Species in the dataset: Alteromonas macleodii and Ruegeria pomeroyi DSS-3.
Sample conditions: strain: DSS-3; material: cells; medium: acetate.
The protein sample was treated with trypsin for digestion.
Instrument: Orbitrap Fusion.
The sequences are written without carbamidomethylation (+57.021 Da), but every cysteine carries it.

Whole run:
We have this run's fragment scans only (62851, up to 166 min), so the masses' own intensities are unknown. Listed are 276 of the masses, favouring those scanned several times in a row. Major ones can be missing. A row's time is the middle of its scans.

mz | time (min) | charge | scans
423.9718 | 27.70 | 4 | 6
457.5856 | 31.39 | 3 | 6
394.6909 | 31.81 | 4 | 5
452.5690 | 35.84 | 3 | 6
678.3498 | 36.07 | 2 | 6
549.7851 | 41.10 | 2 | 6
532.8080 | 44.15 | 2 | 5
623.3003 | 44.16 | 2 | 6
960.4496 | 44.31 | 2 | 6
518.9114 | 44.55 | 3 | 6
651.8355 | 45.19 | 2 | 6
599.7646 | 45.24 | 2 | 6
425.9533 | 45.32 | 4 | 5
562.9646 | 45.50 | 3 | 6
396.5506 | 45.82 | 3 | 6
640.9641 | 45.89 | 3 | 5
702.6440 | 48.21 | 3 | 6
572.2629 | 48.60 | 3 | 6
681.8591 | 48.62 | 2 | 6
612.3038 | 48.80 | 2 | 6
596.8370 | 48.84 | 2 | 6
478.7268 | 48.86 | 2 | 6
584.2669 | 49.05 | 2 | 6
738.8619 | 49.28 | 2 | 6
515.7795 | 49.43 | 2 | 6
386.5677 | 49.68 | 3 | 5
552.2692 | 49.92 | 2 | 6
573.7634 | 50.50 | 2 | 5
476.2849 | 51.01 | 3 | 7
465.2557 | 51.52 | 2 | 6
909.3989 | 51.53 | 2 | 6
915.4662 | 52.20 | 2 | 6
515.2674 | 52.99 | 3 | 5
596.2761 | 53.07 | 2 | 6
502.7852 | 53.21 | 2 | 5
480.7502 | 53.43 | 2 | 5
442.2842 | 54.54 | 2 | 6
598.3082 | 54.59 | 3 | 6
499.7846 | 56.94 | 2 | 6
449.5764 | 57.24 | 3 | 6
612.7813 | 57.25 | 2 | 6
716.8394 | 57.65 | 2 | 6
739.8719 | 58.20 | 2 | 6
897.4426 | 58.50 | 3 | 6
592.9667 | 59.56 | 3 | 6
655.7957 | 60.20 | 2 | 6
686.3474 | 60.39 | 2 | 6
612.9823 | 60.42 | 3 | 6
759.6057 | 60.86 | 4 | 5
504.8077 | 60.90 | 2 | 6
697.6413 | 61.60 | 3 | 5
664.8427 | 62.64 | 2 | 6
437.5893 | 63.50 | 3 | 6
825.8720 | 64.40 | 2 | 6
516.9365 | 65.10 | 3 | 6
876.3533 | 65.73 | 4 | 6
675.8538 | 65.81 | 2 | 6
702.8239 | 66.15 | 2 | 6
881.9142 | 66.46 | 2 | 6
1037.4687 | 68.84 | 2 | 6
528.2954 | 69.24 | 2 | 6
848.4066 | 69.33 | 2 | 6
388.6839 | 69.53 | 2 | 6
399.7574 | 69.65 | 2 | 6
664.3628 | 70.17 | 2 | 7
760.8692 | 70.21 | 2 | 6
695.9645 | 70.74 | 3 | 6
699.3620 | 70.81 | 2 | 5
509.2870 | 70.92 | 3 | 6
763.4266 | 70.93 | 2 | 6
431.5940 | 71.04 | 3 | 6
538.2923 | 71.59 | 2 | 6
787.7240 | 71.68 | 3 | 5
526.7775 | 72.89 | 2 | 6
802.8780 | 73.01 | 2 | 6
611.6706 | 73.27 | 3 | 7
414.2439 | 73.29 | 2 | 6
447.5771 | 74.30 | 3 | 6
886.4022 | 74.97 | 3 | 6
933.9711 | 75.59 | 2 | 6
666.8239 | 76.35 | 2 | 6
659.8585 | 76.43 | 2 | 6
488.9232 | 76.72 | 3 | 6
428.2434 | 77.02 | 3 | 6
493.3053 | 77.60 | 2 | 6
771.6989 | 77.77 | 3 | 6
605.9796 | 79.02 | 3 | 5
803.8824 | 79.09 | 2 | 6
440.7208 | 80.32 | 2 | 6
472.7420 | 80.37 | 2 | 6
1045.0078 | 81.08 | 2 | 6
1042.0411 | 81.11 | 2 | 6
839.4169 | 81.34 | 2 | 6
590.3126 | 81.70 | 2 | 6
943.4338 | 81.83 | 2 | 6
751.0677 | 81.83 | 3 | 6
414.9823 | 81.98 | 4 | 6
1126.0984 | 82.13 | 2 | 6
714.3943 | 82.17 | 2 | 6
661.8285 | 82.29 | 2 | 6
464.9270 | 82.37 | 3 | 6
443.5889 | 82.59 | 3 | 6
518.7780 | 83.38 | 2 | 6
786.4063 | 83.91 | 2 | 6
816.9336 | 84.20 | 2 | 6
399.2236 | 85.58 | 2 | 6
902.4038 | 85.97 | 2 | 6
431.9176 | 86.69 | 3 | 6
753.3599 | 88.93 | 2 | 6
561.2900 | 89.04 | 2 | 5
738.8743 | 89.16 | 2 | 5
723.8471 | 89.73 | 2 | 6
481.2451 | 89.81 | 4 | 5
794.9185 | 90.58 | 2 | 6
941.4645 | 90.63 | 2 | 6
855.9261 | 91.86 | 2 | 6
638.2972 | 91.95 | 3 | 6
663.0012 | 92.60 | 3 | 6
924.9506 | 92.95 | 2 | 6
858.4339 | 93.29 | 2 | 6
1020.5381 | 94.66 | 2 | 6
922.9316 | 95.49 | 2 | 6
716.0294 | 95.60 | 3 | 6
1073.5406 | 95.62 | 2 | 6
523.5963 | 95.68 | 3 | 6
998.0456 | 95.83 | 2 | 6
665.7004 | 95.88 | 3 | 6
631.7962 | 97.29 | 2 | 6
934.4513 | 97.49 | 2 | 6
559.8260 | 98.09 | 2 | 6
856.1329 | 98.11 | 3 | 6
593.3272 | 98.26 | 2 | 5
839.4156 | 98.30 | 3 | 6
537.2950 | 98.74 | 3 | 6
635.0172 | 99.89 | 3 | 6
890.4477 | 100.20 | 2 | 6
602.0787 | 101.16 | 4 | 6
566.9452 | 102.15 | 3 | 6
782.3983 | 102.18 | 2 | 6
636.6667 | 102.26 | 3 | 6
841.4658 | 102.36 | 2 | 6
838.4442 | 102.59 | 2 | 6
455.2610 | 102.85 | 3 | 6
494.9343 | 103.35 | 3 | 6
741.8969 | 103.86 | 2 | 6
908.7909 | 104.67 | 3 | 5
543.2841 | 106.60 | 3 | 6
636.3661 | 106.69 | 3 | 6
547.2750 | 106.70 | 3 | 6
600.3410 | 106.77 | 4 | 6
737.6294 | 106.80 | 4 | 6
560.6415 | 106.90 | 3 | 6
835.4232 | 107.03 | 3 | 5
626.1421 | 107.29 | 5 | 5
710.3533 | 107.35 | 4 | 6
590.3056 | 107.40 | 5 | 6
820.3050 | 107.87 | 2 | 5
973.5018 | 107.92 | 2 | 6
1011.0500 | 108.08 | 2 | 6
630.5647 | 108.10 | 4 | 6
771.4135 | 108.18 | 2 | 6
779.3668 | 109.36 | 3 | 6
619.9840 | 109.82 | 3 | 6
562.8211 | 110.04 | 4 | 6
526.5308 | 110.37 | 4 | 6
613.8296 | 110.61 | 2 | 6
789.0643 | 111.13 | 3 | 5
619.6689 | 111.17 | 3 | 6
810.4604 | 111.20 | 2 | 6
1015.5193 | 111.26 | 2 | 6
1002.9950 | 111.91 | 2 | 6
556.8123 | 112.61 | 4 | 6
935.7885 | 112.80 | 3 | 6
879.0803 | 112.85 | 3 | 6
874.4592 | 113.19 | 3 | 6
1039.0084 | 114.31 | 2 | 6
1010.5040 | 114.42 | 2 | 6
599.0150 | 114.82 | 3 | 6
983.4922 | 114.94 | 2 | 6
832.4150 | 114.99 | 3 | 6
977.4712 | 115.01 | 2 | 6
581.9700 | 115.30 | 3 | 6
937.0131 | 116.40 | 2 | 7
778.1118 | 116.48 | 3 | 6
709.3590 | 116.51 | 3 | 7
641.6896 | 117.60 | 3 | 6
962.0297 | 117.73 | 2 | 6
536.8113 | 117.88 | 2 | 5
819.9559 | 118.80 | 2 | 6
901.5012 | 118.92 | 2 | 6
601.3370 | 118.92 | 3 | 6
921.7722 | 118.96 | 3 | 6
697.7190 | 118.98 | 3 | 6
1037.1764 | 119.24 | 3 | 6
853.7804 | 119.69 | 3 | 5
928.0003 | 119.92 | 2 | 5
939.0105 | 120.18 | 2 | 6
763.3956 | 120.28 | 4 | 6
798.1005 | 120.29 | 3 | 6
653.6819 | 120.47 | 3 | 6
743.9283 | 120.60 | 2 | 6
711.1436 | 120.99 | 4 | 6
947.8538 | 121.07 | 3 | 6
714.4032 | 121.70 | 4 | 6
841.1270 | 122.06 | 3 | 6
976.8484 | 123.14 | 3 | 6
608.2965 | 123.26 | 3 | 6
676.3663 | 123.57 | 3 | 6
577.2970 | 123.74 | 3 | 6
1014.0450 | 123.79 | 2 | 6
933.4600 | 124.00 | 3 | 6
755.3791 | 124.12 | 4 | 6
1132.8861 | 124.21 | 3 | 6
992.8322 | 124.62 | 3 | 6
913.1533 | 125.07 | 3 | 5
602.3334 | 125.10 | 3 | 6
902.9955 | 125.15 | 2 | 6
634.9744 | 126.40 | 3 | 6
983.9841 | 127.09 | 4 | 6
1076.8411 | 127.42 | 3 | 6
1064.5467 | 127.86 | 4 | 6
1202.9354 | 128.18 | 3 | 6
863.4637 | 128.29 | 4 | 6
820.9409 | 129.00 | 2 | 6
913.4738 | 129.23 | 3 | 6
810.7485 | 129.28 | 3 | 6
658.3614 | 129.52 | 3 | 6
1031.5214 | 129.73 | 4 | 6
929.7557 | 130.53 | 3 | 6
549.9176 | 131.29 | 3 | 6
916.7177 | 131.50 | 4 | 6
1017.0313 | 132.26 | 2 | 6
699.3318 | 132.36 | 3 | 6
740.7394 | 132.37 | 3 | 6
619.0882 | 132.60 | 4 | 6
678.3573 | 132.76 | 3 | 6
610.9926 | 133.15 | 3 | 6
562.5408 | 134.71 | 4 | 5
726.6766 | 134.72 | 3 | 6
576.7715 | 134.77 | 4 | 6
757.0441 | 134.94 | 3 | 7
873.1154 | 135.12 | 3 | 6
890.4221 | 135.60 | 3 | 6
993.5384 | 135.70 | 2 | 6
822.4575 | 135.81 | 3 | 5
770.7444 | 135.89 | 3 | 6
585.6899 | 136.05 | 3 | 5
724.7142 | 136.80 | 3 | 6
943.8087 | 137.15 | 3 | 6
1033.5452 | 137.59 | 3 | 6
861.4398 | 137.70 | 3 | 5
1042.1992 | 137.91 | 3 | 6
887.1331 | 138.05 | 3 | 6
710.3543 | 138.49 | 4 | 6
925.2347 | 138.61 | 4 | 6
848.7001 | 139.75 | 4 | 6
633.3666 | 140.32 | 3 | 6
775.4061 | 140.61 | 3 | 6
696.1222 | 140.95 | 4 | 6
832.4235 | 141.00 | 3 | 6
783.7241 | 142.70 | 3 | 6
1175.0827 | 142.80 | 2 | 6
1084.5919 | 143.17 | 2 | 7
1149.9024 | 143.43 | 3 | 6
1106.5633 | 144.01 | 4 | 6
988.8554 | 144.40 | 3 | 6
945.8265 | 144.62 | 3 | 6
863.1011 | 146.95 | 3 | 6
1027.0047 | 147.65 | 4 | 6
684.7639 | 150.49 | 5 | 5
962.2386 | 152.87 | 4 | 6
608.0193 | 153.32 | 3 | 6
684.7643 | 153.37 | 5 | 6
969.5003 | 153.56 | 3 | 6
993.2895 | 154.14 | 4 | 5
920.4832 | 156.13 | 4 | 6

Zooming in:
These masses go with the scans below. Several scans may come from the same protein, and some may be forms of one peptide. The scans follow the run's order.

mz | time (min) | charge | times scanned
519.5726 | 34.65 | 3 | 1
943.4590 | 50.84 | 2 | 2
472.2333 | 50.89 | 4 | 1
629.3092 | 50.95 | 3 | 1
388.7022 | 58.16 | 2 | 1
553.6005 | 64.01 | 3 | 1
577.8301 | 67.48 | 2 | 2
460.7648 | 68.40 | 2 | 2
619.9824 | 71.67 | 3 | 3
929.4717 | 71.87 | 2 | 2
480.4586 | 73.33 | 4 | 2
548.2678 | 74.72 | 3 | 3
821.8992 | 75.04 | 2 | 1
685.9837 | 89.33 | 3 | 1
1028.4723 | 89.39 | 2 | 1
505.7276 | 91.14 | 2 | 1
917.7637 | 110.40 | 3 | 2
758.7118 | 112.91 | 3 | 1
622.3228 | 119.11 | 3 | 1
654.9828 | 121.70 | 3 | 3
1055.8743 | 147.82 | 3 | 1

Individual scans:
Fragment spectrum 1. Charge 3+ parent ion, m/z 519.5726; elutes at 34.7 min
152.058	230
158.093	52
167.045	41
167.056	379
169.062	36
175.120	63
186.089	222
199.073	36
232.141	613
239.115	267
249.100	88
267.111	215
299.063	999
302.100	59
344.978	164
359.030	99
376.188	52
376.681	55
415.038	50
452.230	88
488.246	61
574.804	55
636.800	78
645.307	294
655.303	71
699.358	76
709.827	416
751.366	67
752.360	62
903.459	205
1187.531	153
ID: HENAECVVNRDGR isolated at M+1
Estimated probability: 0.90
Ion assignments: 158.093 y1-NH3, 175.120 y1, 186.089 internal NA, 232.141 y2, 239.115 a2, 249.100 b2-H2O, 267.111 b2, 488.246 y8^2, 636.800 y11-NH3^2, 645.307 y11^2, 699.358 y6-NH3, 709.827 y12^2

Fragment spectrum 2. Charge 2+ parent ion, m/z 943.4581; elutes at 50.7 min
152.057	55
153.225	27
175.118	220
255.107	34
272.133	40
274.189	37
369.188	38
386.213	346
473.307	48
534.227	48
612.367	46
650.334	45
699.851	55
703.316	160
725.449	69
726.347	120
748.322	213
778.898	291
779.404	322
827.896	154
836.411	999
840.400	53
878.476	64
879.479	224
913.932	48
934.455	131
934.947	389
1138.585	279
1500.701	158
ID: VDDRFDVAKNPNEPNR
Estimated probability: 0.90
Ion assignments: 175.118 y1, 272.133 y2-NH3, 369.188 y3-NH3, 386.213 y3, 534.227 internal DDRF, 726.347 y6, 748.322 b6, 778.898 y13^2, 779.404 y13^2 iso1, 827.896 y14-NH3^2, 836.411 y14^2, 840.400 y7, 934.455 parent-H2O^2, 934.947 parent-NH3^2, 1138.585 y10, 1500.701 b13

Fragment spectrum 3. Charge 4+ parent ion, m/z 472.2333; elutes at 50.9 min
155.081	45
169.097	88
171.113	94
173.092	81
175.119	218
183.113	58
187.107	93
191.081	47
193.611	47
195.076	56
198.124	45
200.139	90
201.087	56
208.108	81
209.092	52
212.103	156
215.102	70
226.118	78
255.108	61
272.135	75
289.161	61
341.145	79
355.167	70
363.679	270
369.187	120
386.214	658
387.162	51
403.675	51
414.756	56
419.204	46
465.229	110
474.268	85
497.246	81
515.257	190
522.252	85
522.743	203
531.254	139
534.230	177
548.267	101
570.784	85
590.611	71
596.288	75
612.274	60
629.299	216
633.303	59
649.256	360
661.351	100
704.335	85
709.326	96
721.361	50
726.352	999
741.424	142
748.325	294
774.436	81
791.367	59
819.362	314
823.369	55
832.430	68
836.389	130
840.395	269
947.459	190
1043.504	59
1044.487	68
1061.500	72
Same neutral mass as scan 2, in a different charge state and at about the same time. The peaks in common include that scan's b6, y1, y3, y6 and y7.
ID: VDDRFDVAKNPNEPNR
Estimated probability: 0.98
Ion assignments: 171.113 internal VA, 175.119 y1, 187.107 a2, 193.611 y3^2, 200.139 internal AK, 212.103 internal NP, 215.102 b2, 272.135 y2-NH3, 289.161 y2, 341.145 internal PNE, 355.167 y6-NH3^2, 363.679 y6^2, 369.187 y3-NH3, 386.214 y3, 387.162 internal DDR, 419.204 internal DRF, 497.246 y4-H2O, 515.257 y4, 534.230 internal DDRF, 596.288 y15^3, 612.274 y5-NH3, 629.299 y5, 633.303 b5, 709.326 y6-NH3, 726.352 y6, 748.325 b6, 823.369 y7-NH3, 840.395 y7

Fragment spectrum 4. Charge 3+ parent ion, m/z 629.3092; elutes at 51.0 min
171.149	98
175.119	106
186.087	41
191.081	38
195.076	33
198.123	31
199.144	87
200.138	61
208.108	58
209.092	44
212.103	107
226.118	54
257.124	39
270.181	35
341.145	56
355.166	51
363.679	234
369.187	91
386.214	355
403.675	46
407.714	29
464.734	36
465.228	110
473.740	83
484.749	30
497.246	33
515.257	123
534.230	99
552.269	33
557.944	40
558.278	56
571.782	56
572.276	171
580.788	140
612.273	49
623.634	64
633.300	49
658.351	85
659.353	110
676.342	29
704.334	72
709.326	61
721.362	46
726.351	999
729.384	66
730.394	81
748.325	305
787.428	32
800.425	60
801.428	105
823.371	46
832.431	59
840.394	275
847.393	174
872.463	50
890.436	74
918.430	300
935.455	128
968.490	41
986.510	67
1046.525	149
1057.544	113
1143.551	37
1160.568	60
The same neutral mass as scan 3, at another charge and at about the same time. The peaks in common include scan 3's b5, b6, y1, y3, y4, y6, y6^2 and y7.
ID: VDDRFDVAKNPNEPNR
Estimated probability: 0.99
Ion assignments: 175.119 y1, 200.138 internal AK, 212.103 internal NP, 341.145 internal PNE, 355.166 y6-NH3^2, 363.679 y6^2, 369.187 y3-NH3, 386.214 y3, 484.749 y8^2, 497.246 y4-H2O, 515.257 y4, 534.230 internal DDRF, 557.944 y14^3, 558.278 y14^3 iso1, 571.782 b10-H2O^2, 572.276 b10-NH3^2, 580.788 b10^2, 612.273 y5-NH3, 623.634 parent-NH3^3, 633.300 b5, 709.326 y6-NH3, 726.351 y6, 748.325 b6, 823.371 y7-NH3, 840.394 y7, 847.393 b7, 890.436 a8, 918.430 b8, 968.490 y8, 1046.525 b9, 1143.551 b10-NH3, 1160.568 b10
Probable co-eluting peptide: VVANAAAPIEGSR (2+, m/z 627.84): 199.144 b2, 270.181 b3, 658.351 y6, 729.384 y7, 800.425 y8

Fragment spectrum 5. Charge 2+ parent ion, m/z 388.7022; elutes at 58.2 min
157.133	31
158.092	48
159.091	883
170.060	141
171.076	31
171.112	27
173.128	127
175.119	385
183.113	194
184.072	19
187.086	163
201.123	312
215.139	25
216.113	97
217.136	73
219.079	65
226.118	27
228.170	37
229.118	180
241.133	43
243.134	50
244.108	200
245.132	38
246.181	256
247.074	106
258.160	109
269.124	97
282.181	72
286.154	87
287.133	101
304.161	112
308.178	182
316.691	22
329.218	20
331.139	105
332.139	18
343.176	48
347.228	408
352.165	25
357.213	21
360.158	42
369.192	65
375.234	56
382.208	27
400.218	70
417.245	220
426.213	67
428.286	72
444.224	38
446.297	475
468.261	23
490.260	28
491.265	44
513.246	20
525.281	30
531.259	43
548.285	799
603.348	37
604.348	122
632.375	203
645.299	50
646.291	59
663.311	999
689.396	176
ID: no peptide assigned
Seems to contain ions of: SGWVTVK (2+, m/z 388.72): 246.181 y2, 331.139 b3, 347.228 y3, 446.297 y4, 531.259 b5, 632.375 y5, 689.396 y6

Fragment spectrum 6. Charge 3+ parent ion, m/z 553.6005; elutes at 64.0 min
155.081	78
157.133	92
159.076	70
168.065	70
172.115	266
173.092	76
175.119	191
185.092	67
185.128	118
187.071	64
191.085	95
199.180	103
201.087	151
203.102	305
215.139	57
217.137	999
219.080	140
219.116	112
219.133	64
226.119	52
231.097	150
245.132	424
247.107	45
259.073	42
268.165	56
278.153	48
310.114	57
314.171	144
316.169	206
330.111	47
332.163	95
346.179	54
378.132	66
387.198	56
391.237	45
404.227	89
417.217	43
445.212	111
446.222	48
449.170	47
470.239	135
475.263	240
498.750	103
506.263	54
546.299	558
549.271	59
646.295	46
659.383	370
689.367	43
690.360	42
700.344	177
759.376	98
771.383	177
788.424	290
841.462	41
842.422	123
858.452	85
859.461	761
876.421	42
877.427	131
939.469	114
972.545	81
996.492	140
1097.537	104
ID: TEM[+15.9949]ALTGPAAGHDLMK
Estimated probability: 0.99
Ion assignments: 203.102 a2, 226.119 internal GPA, 231.097 b2, 278.153 y2, 310.114 internal GHD, 332.163 internal M[+15.9949]AL, 378.132 b3, 391.237 y3, 449.170 b4, 470.239 y9^2, 498.750 y10^2, 506.263 y4, 549.271 y11^2, 700.344 y6, 771.383 y7, 842.422 y8, 939.469 y9, 996.492 y10, 1097.537 y11

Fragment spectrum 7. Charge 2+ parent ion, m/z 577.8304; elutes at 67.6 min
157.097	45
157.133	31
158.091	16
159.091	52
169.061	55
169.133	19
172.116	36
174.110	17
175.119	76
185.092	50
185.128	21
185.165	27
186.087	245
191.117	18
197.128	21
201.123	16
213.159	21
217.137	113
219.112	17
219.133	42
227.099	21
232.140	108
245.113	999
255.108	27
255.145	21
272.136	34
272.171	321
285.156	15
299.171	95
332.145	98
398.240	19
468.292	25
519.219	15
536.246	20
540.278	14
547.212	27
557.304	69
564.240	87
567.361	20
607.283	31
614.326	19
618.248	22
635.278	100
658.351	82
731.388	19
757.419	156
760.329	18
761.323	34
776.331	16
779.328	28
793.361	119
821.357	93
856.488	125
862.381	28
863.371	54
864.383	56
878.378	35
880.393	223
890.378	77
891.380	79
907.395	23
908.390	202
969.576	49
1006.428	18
ID: GQIVVTPIDGR
Estimated probability: 0.99
Ion assignments: 158.091 a2, 169.061 b2-NH3, 175.119 y1, 186.087 b2, 232.140 y2, 299.171 b3, 398.240 b4, 540.278 y5-NH3, 557.304 y5, 658.351 y6, 757.419 y7, 856.488 y8, 969.576 y9
Probable co-eluting peptide: RDYEAWSPE (2+, m/z 576.75): 245.113 y2, 272.136 b2, 332.145 y3, 564.240 b4, 635.278 b5, 821.357 b6, 908.390 b7

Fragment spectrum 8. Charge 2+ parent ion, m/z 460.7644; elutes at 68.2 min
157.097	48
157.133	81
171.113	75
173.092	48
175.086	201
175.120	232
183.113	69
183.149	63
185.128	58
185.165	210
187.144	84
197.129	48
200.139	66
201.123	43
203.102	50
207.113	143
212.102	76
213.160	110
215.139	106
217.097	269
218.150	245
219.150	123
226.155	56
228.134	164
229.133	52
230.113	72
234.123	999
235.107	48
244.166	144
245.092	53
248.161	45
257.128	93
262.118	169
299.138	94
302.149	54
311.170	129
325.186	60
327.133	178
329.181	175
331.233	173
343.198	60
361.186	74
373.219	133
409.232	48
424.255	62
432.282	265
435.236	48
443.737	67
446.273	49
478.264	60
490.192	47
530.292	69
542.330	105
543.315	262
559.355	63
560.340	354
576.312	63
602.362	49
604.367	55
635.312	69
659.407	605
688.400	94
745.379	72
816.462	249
ID: NFVQTLAK
Estimated probability: 0.99
Ion assignments: 157.133 internal LA-CO, 185.128 internal LA, 187.144 internal TL-CO, 197.129 internal TL-H2O, 200.139 y2-H2O, 201.123 y2-NH3, 212.102 internal QT-H2O, 215.139 internal TL, 218.150 y2, 228.134 internal VQ, 230.113 internal QT, 234.123 a2, 245.092 b2-NH3, 262.118 b2, 311.170 internal VQT-H2O, 325.186 internal QTL-H2O, 329.181 internal VQT, 331.233 y3, 343.198 internal QTL, 361.186 b3, 432.282 y4, 542.330 y5-H2O, 543.315 y5-NH3, 560.340 y5, 659.407 y6

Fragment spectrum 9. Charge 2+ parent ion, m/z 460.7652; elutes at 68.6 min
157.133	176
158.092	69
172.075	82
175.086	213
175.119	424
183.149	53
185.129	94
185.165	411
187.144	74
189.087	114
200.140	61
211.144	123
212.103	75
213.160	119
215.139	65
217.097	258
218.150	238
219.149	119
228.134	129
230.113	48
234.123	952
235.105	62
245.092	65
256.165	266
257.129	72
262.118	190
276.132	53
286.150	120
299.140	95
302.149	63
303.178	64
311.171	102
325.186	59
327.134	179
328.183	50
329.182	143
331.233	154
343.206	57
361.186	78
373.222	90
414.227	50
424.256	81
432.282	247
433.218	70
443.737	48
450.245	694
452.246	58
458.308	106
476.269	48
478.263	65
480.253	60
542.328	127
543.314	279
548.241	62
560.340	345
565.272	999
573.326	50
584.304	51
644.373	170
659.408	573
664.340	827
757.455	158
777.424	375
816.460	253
The same precursor as scan 8 and at about the same time. The peaks in common include scan 8's b2, b3, y2, y3, y4, y5 and y6.
ID: NFVQTLAK
Estimated probability: 0.99
Ion assignments: 200.140 y2-H2O, 218.150 y2, 234.123 a2, 245.092 b2-NH3, 262.118 b2, 311.171 internal VQT-H2O, 329.182 internal VQT, 331.233 y3, 361.186 b3, 432.282 y4, 452.246 parent-NH3^2, 542.328 y5-H2O, 543.314 y5-NH3, 560.340 y5, 659.408 y6

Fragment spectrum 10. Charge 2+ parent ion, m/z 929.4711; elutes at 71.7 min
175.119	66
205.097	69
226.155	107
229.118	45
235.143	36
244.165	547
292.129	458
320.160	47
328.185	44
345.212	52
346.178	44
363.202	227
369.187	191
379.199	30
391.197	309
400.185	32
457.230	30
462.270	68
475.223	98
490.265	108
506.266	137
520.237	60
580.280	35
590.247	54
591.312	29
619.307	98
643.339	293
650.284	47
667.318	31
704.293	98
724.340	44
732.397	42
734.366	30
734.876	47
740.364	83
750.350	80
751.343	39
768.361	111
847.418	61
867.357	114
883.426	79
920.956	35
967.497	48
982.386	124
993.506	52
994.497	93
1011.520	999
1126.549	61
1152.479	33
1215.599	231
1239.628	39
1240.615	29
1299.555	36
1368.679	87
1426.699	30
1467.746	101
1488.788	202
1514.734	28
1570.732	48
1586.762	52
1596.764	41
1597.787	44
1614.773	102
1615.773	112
ID: AGYVVEIDPRDPNSTPK
Estimated probability: 0.99
Ion assignments: 226.155 y2-H2O, 229.118 internal VE, 244.165 y2, 292.129 b3, 320.160 internal GYV, 328.185 y3-NH3, 345.212 y3, 363.202 a4, 369.187 internal DPR, 391.197 b4, 400.185 internal PNST, 457.230 internal VEID, 462.270 a5, 490.265 b5, 506.266 y9^2, 580.280 internal PRDPN, 591.312 a6, 619.307 b6, 643.339 y6, 667.318 internal PRDPNS, 732.397 b7, 847.418 b8, 920.956 parent-NH3^2, 993.506 y9-H2O, 994.497 y9-NH3, 1011.520 y9, 1126.549 y10, 1215.599 b11, 1239.628 y11, 1368.679 y12, 1426.699 b13, 1467.746 y13, 1596.764 b15-H2O, 1614.773 b15, 1615.773 b15 iso1

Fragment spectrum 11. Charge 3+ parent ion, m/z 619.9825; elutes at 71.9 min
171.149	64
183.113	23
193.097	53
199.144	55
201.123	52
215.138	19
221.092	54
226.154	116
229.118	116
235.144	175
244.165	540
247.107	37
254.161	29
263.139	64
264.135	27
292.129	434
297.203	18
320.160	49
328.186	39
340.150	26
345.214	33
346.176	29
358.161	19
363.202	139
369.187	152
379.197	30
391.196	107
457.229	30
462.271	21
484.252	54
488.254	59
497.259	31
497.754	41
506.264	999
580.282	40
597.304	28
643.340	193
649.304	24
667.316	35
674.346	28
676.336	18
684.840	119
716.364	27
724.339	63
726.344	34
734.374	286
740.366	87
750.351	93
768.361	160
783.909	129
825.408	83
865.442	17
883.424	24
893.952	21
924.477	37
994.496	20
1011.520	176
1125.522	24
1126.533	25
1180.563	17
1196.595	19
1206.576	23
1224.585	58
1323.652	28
Same neutral mass as scan 10, at another charge and at about the same time. The peaks in common include scan 10's b3, b4, y2, y3, y6, y9 and y9^2.
ID: AGYVVEIDPRDPNSTPK
Estimated probability: 0.99
Ion assignments: 171.149 internal VV-CO, 193.097 internal GY-CO, 199.144 internal VV, 201.123 internal VE-CO, 221.092 internal GY, 226.154 y2-H2O, 229.118 internal VE, 235.144 internal YV-CO, 244.165 y2, 254.161 internal PR, 263.139 internal YV, 264.135 a3, 292.129 b3, 320.160 internal GYV, 328.186 y3-NH3, 340.150 internal EID-H2O, 345.214 y3, 358.161 internal EID, 363.202 a4, 369.187 internal DPR, 391.196 b4, 457.229 internal VEID, 497.259 y9-H2O^2, 497.754 y9-NH3^2, 506.264 y9^2, 580.282 internal PRDPN, 643.340 y6, 667.316 internal PRDPNS, 684.840 y12^2, 734.374 y13^2, 783.909 y14^2, 865.442 y15^2, 893.952 y16^2, 994.496 y9-NH3, 1011.520 y9

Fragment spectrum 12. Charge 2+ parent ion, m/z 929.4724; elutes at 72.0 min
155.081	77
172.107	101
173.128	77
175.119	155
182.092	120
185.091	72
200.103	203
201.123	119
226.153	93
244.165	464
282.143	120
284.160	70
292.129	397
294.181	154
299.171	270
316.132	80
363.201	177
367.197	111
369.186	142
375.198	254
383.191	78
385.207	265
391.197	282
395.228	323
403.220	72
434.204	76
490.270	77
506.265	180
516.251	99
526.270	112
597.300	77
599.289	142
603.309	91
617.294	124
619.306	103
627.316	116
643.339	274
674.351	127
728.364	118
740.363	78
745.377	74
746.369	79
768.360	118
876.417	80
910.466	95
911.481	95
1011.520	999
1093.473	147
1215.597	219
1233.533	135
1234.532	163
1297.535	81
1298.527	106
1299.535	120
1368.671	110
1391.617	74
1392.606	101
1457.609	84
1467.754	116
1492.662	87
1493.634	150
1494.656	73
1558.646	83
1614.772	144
The same precursor as scan 10 and at about the same time. Recurring here: scan 10's b11, b15, y2, y6, y9, y9^2, y12 and y13.
ID: AGYVVEIDPRDPNSTPK
Estimated probability: 0.90
Ion assignments: 226.153 y2-H2O, 244.165 y2, 292.129 b3, 363.201 a4, 369.186 internal DPR, 391.197 b4, 490.270 b5, 506.265 y9^2, 619.306 b6, 643.339 y6, 740.363 y7-H2O, 1011.520 y9, 1215.597 b11, 1368.671 y12, 1467.754 y13, 1614.772 b15
Probable co-eluting peptide: QAVTSAGM[+15.9949]GCMAALDAER (2+, m/z 927.91): 175.119 y1, 200.103 b2, 299.171 b3, 375.198 y3, 603.309 y5, 745.377 y7, 876.417 y8, 1093.473 y10, 1297.535 y12

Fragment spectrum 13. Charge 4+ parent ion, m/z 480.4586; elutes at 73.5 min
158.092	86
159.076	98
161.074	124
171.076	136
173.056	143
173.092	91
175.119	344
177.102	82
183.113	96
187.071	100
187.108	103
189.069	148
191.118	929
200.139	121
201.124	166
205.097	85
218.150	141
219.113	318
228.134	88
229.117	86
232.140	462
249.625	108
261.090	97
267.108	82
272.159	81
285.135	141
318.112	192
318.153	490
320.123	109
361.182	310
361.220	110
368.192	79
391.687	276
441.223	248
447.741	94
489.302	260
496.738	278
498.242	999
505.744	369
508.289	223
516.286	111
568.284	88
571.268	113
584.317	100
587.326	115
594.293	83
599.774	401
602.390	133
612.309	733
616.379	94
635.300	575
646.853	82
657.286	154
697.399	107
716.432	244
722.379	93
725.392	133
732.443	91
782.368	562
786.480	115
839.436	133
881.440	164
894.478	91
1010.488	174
ID: AFGDNTDGMEVFHHEGR
Estimated probability: 0.99
Ion assignments: 158.092 y1-NH3, 159.076 internal EG-CO, 161.074 internal GM-CO, 173.056 internal GD, 175.119 y1, 177.102 internal FG-CO, 187.071 internal EG, 189.069 internal GM, 191.118 a2, 201.124 internal EV-CO, 205.097 internal FG, 219.113 b2, 229.117 internal EV, 232.140 y2, 249.625 y4^2, 261.090 internal ME, 267.108 internal HE, 285.135 internal FH, 318.112 internal GME, 318.153 y5^2, 320.123 internal FGD, 361.182 y3, 391.687 y6^2, 441.223 y7^2, 496.738 y8-H2O^2, 498.242 y4, 505.744 y8^2, 571.268 y9^2, 599.774 y10^2, 635.300 y5, 657.286 y11^2, 782.368 y6, 881.440 y7, 1010.488 y8
Probable co-eluting peptide: ARPETGINLSAIAK (3+, m/z 480.94): 218.150 y2, 489.302 y5, 602.390 y6, 612.309 b6, 716.432 y7, 725.392 b7, 839.436 b8

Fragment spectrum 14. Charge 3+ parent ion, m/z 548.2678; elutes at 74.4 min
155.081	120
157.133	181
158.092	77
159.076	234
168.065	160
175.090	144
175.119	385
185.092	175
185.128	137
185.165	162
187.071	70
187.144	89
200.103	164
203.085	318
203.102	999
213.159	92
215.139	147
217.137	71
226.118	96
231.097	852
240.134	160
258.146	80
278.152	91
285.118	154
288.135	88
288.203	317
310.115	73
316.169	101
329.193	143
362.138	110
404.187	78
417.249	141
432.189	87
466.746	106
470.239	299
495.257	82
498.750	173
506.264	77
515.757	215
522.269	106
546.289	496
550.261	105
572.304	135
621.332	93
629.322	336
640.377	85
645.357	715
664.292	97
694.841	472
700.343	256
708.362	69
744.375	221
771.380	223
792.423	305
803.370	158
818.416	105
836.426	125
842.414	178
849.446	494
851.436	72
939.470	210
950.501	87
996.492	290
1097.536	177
Against scan 6, the neutral mass is about 16.00 Da lighter. Recurring here: that scan's y6, y7, y8, y9, y9^2, y10, y10^2 and y11. Shifted by that mass: that scan's b3 to 362.138.
ID: TEMALTGPAAGHDLMK
Estimated probability: 0.99
Ion assignments: 200.103 internal AAG, 203.102 a2, 226.118 internal GPA, 231.097 b2, 240.134 internal PAA, 278.152 y2, 310.115 internal GHD, 316.169 internal MAL, 362.138 b3, 470.239 y9^2, 498.750 y10^2, 506.264 y4, 700.343 y6, 771.380 y7, 842.414 y8, 939.470 y9, 996.492 y10, 1097.536 y11

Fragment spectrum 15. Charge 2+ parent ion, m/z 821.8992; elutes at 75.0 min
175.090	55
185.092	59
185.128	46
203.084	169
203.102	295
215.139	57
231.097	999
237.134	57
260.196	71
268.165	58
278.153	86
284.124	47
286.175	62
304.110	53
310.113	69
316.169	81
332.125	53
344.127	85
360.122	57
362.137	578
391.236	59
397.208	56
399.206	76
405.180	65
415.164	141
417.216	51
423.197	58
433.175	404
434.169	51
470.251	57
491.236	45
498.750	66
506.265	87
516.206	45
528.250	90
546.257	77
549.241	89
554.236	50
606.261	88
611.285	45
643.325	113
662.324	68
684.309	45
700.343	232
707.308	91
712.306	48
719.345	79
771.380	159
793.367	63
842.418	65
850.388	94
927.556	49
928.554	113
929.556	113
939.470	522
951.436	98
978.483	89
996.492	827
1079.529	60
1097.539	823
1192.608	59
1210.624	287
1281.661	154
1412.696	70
Same neutral mass as scan 14, in a different charge state. Recurring here: scan 14's y4, y6, y7, y8, y9, y10, y10^2 and y11.
ID: TEMALTGPAAGHDLMK
Estimated probability: 0.99
Ion assignments: 175.090 internal MA-CO, 185.128 internal AL, 203.084 internal MA, 203.102 a2, 215.139 internal LT, 231.097 b2, 268.165 internal ALT-H2O, 278.153 y2, 286.175 internal ALT, 310.113 internal GHD, 316.169 internal MAL, 332.125 internal EMA, 344.127 b3-H2O, 362.137 b3, 391.236 y3, 405.180 a4, 415.164 b4-H2O, 417.216 internal MALT, 423.197 internal GHDL, 433.175 b4, 498.750 y10^2, 506.265 y4, 528.250 b5-H2O, 546.257 b5, 549.241 internal PAAGHD, 643.325 y5, 700.343 y6, 771.380 y7, 842.418 y8, 939.470 y9, 978.483 y10-H2O, 996.492 y10, 1079.529 y11-H2O, 1097.539 y11, 1192.608 y12-H2O, 1210.624 y12, 1281.661 y13, 1412.696 y14

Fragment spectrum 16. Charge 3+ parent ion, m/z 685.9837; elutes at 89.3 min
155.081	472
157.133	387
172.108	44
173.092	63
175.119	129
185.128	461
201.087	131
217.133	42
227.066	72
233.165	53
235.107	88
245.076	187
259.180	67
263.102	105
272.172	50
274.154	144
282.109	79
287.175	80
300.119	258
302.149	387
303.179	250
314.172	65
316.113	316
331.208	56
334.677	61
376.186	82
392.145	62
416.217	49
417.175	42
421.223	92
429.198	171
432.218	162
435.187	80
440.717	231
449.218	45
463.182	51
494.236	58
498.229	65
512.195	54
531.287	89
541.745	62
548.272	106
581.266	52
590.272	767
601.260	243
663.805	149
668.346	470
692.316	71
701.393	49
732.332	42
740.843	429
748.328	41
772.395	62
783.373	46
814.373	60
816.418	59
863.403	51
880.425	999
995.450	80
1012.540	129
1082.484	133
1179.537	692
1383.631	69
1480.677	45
ID: LAEDFPGFPSDPDHVEQR
Estimated probability: 0.99
Ion assignments: 155.081 internal PG, 157.133 a2, 173.092 internal AE-CO, 175.119 y1, 185.128 b2, 201.087 internal AE, 227.066 internal ED-H2O, 235.107 internal DF-CO, 245.076 internal ED, 263.102 internal DF, 282.109 internal PSD-H2O, 300.119 internal PSD, 302.149 internal FPG, 303.179 y2, 314.172 b3, 316.113 internal AED, 334.677 y5^2, 392.145 internal EDF, 417.175 internal DFPG, 429.198 b4, 432.218 y3, 440.717 y7^2, 449.218 internal FPGF, 463.182 internal AEDF, 494.236 internal HVEQ, 498.229 y8^2, 512.195 internal PSDPD, 531.287 y4, 541.745 y9^2, 581.266 y10-H2O^2, 590.272 y10^2, 601.260 internal PGFPSD, 663.805 y11^2, 668.346 y5, 692.316 y12^2, 732.332 y13-NH3^2, 740.843 y13^2, 783.373 y6, 814.373 y14^2, 863.403 y7-NH3, 880.425 y7, 995.450 y8, 1082.484 y9, 1179.537 y10, 1383.631 y12, 1480.677 y13

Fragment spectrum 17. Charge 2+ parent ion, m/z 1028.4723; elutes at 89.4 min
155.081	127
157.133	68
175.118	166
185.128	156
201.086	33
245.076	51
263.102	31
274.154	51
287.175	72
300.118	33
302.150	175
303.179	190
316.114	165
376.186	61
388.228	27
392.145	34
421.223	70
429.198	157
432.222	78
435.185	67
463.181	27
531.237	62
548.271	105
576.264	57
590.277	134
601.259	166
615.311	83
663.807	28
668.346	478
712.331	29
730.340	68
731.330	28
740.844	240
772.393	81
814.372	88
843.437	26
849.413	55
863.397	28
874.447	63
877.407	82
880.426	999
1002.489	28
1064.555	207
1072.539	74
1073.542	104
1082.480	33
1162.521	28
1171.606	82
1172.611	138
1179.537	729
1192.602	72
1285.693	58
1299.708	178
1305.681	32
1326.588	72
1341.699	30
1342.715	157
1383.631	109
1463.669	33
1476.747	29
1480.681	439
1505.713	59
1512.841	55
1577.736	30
Same neutral mass as scan 16, at another charge and at about the same time. The peaks in common include scan 16's y9, y10, y10^2, y11^2, y12, y13, y13^2 and y14^2.
ID: LAEDFPGFPSDPDHVEQR
Estimated probability: 0.99
Ion assignments: 155.081 internal PG, 157.133 a2, 175.118 y1, 185.128 b2, 201.086 internal AE, 245.076 internal ED, 263.102 internal DF, 300.118 internal PSD, 302.150 internal FPG, 303.179 y2, 316.114 internal AED, 392.145 internal EDF, 429.198 b4, 432.222 y3, 463.181 internal AEDF, 548.271 a5, 576.264 b5, 590.277 y10^2, 601.259 internal PGFPSD, 663.807 y11^2, 668.346 y5, 712.331 b7-H2O, 730.340 b7, 740.844 y13^2, 814.372 y14^2, 849.413 a8, 863.397 y7-NH3, 877.407 b8, 880.426 y7, 1082.480 y9, 1162.521 y10-NH3, 1179.537 y10, 1383.631 y12, 1480.681 y13

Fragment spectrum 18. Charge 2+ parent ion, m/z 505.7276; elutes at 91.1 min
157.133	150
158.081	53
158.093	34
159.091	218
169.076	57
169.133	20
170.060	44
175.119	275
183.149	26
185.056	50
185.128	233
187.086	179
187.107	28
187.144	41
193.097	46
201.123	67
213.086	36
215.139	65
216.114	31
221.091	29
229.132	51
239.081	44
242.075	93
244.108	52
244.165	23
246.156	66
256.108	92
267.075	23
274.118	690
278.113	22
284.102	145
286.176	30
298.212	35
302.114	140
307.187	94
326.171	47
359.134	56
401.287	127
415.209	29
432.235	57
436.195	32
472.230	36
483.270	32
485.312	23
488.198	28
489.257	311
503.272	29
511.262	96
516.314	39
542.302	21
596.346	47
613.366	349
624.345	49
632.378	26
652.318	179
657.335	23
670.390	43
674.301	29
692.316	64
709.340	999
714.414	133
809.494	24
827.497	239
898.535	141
ID: DWGYGWAR
Estimated probability: 0.99
Ion assignments: 158.093 y1-NH3, 159.091 immonium W, 175.119 y1, 193.097 internal GY-CO, 216.114 internal WG-CO, 221.091 internal GY, 229.132 y2-NH3, 244.108 internal WG, 246.156 y2, 274.118 a2, 278.113 internal GYG, 284.102 b2-H2O, 302.114 b2, 359.134 b3, 415.209 y3-NH3, 432.235 y3, 472.230 y4-NH3, 489.257 y4, 652.318 y5, 692.316 y6-NH3, 709.340 y6

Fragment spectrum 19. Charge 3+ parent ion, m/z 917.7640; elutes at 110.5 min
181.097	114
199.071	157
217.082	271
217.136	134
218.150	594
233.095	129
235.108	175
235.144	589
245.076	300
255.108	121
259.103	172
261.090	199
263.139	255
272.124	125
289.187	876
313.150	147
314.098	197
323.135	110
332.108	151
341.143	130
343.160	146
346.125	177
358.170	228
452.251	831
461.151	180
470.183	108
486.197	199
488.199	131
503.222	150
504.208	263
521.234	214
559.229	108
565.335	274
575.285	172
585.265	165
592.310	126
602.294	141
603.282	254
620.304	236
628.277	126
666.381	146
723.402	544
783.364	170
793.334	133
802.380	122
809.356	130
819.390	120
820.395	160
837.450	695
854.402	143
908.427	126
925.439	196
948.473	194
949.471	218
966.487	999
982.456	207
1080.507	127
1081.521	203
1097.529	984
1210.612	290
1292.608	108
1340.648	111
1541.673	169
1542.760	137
ID: YVSNGVYAAGVDTDELMENGTLYAAK
Estimated probability: 0.99
Ion assignments: 199.071 internal DT-H2O, 217.082 internal DT, 218.150 y2, 233.095 internal ME-CO, 235.108 internal YA, 235.144 a2, 245.076 internal DE, 259.103 internal SNG, 261.090 internal ME, 263.139 b2, 272.124 internal GVD, 289.187 y3, 314.098 internal DTD-H2O, 332.108 internal DTD, 343.160 internal AGVD, 346.125 internal TDE, 358.170 internal VSNG, 452.251 y4, 461.151 internal DTDE, 503.222 b5-H2O, 504.208 b5-NH3, 521.234 b5, 565.335 y5, 592.310 a6, 602.294 b6-H2O, 603.282 b6-NH3, 620.304 b6, 666.381 y6, 723.402 y7, 783.364 b7, 837.450 y8, 854.402 b8, 925.439 b9, 948.473 y9-H2O, 949.471 y9-H2O iso1, 966.487 y9, 982.456 b10, 1080.507 y10-NH3, 1081.521 b11, 1097.529 y10, 1210.612 y11, 1541.673 b15

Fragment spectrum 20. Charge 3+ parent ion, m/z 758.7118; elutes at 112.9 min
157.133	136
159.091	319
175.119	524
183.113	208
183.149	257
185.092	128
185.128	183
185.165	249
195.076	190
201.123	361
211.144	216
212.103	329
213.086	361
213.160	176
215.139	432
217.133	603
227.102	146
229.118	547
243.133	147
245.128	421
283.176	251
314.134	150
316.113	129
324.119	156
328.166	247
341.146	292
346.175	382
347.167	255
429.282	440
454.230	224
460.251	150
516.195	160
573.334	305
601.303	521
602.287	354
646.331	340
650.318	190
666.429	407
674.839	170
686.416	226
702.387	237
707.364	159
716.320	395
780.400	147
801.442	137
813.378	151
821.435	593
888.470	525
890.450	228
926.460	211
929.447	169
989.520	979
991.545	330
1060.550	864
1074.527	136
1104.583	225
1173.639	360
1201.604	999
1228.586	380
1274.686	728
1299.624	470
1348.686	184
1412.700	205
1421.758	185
ID: NPELFDPLFPDTSDIGSPGKK
Estimated probability: 0.98
Ion assignments: 195.076 b2-NH3, 212.103 b2, 283.176 internal PGK, 314.134 internal PDT, 324.119 b3-NH3, 341.146 b3, 429.282 y4, 454.230 b4, 516.195 internal PDTSD, 573.334 y6, 601.303 b5, 674.839 y13^2, 686.416 y7, 716.320 b6, 801.442 y8, 813.378 b7, 888.470 y9, 926.460 b8, 989.520 y10, 1201.604 y12, 1348.686 y13

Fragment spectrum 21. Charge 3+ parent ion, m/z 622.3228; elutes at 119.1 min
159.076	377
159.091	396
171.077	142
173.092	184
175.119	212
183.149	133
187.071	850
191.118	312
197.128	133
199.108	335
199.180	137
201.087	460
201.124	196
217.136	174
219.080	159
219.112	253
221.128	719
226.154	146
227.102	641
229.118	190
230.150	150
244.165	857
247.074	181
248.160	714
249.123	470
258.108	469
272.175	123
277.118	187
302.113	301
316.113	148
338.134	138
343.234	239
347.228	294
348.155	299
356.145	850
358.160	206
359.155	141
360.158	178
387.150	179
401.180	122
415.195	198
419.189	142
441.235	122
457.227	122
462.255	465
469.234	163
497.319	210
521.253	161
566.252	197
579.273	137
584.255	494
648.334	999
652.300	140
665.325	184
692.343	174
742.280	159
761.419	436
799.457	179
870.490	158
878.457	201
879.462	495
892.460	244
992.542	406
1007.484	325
ID: FAFEAVAASTADEIVVPK
Estimated probability: 0.90
Ion assignments: 191.118 a2, 219.112 b2, 226.154 y2-H2O, 244.165 y2, 343.234 y3, 665.325 b6, 799.457 y7, 870.490 y8

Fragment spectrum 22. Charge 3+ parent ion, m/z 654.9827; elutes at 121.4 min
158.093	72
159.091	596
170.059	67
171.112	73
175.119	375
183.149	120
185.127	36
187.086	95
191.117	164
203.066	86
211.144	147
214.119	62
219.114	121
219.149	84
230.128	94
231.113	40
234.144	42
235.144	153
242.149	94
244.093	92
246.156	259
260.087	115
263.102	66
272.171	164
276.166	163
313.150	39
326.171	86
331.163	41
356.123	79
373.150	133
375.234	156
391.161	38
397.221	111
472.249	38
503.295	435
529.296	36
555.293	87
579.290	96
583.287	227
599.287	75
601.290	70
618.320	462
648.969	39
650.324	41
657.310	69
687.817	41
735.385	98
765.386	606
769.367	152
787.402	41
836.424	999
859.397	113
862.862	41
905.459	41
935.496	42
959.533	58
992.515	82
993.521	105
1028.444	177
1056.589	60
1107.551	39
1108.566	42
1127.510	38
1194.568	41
ID: WADPLWSDGVAFDQVTR
Estimated probability: 0.99
Ion assignments: 158.093 y1-NH3, 159.091 immonium W, 171.112 internal VA, 175.119 y1, 183.149 internal PL-CO, 191.117 internal AF-CO, 203.066 internal SD, 211.144 internal PL, 219.114 internal AF, 230.128 a2, 244.093 internal DQ, 260.087 internal SDG, 263.102 internal FD, 276.166 y2, 326.171 internal DPL, 373.150 b3, 375.234 y3, 391.161 internal FDQ, 397.221 internal PLW, 503.295 y4, 555.293 a5, 583.287 b5, 601.290 y5-NH3, 618.320 y5, 765.386 y6, 769.367 b6, 836.424 y7, 935.496 y8, 992.515 y9, 1028.444 b9, 1107.551 y10, 1127.510 b10, 1194.568 y11

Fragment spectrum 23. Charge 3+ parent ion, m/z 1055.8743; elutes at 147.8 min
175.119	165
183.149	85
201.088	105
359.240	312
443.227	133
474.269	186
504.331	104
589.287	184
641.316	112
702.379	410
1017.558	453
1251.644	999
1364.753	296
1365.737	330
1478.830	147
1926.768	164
ID: SGANLTCTVSPIQNGSTLISFTTLIDDLAR
Estimated probability: 0.90
Ion assignments: 175.119 y1, 359.240 y3, 443.227 b5, 474.269 y4, 589.287 y5, 702.379 y6, 1017.558 y9, 1251.644 y11, 1364.753 y12

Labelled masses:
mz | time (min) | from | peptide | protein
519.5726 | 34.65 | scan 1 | HENAECVVNRDGR isolated at M+1 | Twin-arginine translocation pathway signal sequence domain protein (Q5LSA8)
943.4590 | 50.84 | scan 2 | VDDRFDVAKNPNEPNR | Twin-arginine translocation pathway signal sequence domain protein (Q5LSA8)
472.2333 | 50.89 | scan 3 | VDDRFDVAKNPNEPNR | Twin-arginine translocation pathway signal sequence domain protein (Q5LSA8)
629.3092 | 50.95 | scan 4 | VDDRFDVAKNPNEPNR | Twin-arginine translocation pathway signal sequence domain protein (Q5LSA8)
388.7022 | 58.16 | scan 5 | unknown | -
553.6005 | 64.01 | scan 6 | TEM[+15.9949]ALTGPAAGHDLMK | Twin-arginine translocation pathway signal sequence domain protein (Q5LSA8)
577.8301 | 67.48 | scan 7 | GQIVVTPIDGR | PAS domain-containing protein (Q5LLQ4)
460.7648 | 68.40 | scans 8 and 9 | NFVQTLAK | PAS domain-containing protein (Q5LLQ4)
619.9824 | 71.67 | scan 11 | AGYVVEIDPRDPNSTPK | Twin-arginine translocation pathway signal sequence domain protein (Q5LSA8)
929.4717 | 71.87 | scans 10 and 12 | AGYVVEIDPRDPNSTPK | Twin-arginine translocation pathway signal sequence domain protein (Q5LSA8)
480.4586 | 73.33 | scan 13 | AFGDNTDGMEVFHHEGR | Twin-arginine translocation pathway signal sequence domain protein (Q5LSA8)
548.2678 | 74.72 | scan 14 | TEMALTGPAAGHDLMK | Twin-arginine translocation pathway signal sequence domain protein (Q5LSA8)
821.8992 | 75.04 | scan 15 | TEMALTGPAAGHDLMK | Twin-arginine translocation pathway signal sequence domain protein (Q5LSA8)
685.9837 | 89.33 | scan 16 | LAEDFPGFPSDPDHVEQR | PAS domain-containing protein (Q5LLQ4)
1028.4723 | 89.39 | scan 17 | LAEDFPGFPSDPDHVEQR | PAS domain-containing protein (Q5LLQ4)
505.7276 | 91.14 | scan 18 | DWGYGWAR | Twin-arginine translocation pathway signal sequence domain protein (Q5LSA8)
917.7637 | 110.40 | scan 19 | YVSNGVYAAGVDTDELMENGTLYAAK | Twin-arginine translocation pathway signal sequence domain protein (Q5LSA8)
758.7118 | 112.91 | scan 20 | NPELFDPLFPDTSDIGSPGKK | PAS domain-containing protein (Q5LLQ4)
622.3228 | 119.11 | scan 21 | FAFEAVAASTADEIVVPK | Twin-arginine translocation pathway signal sequence domain protein (Q5LSA8)
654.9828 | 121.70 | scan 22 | WADPLWSDGVAFDQVTR | Twin-arginine translocation pathway signal sequence domain protein (Q5LSA8)
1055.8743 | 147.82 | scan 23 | SGANLTCTVSPIQNGSTLISFTTLIDDLAR | PAS domain-containing protein (Q5LLQ4)

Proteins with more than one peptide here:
- Scans 1, 2, 3, 4, 6, 10, 11, 12, 13, 14, 15, 18, 19, 21 and 22: 9 peptides of Twin-arginine translocation pathway signal sequence domain protein (SPO1860, Q5LSA8). These scans cover residues 67-84, 94-110, 119-135, 202-217, 277-317, 327-339 and 356-381 of its 627 residues.
- Scans 7, 8, 9, 16, 17, 20 and 23: 5 peptides of PAS domain-containing protein (SPO3868, Q5LLQ4). These scans cover residues 75-103, 178-198, 244-251 and 464-493 of its 500 residues.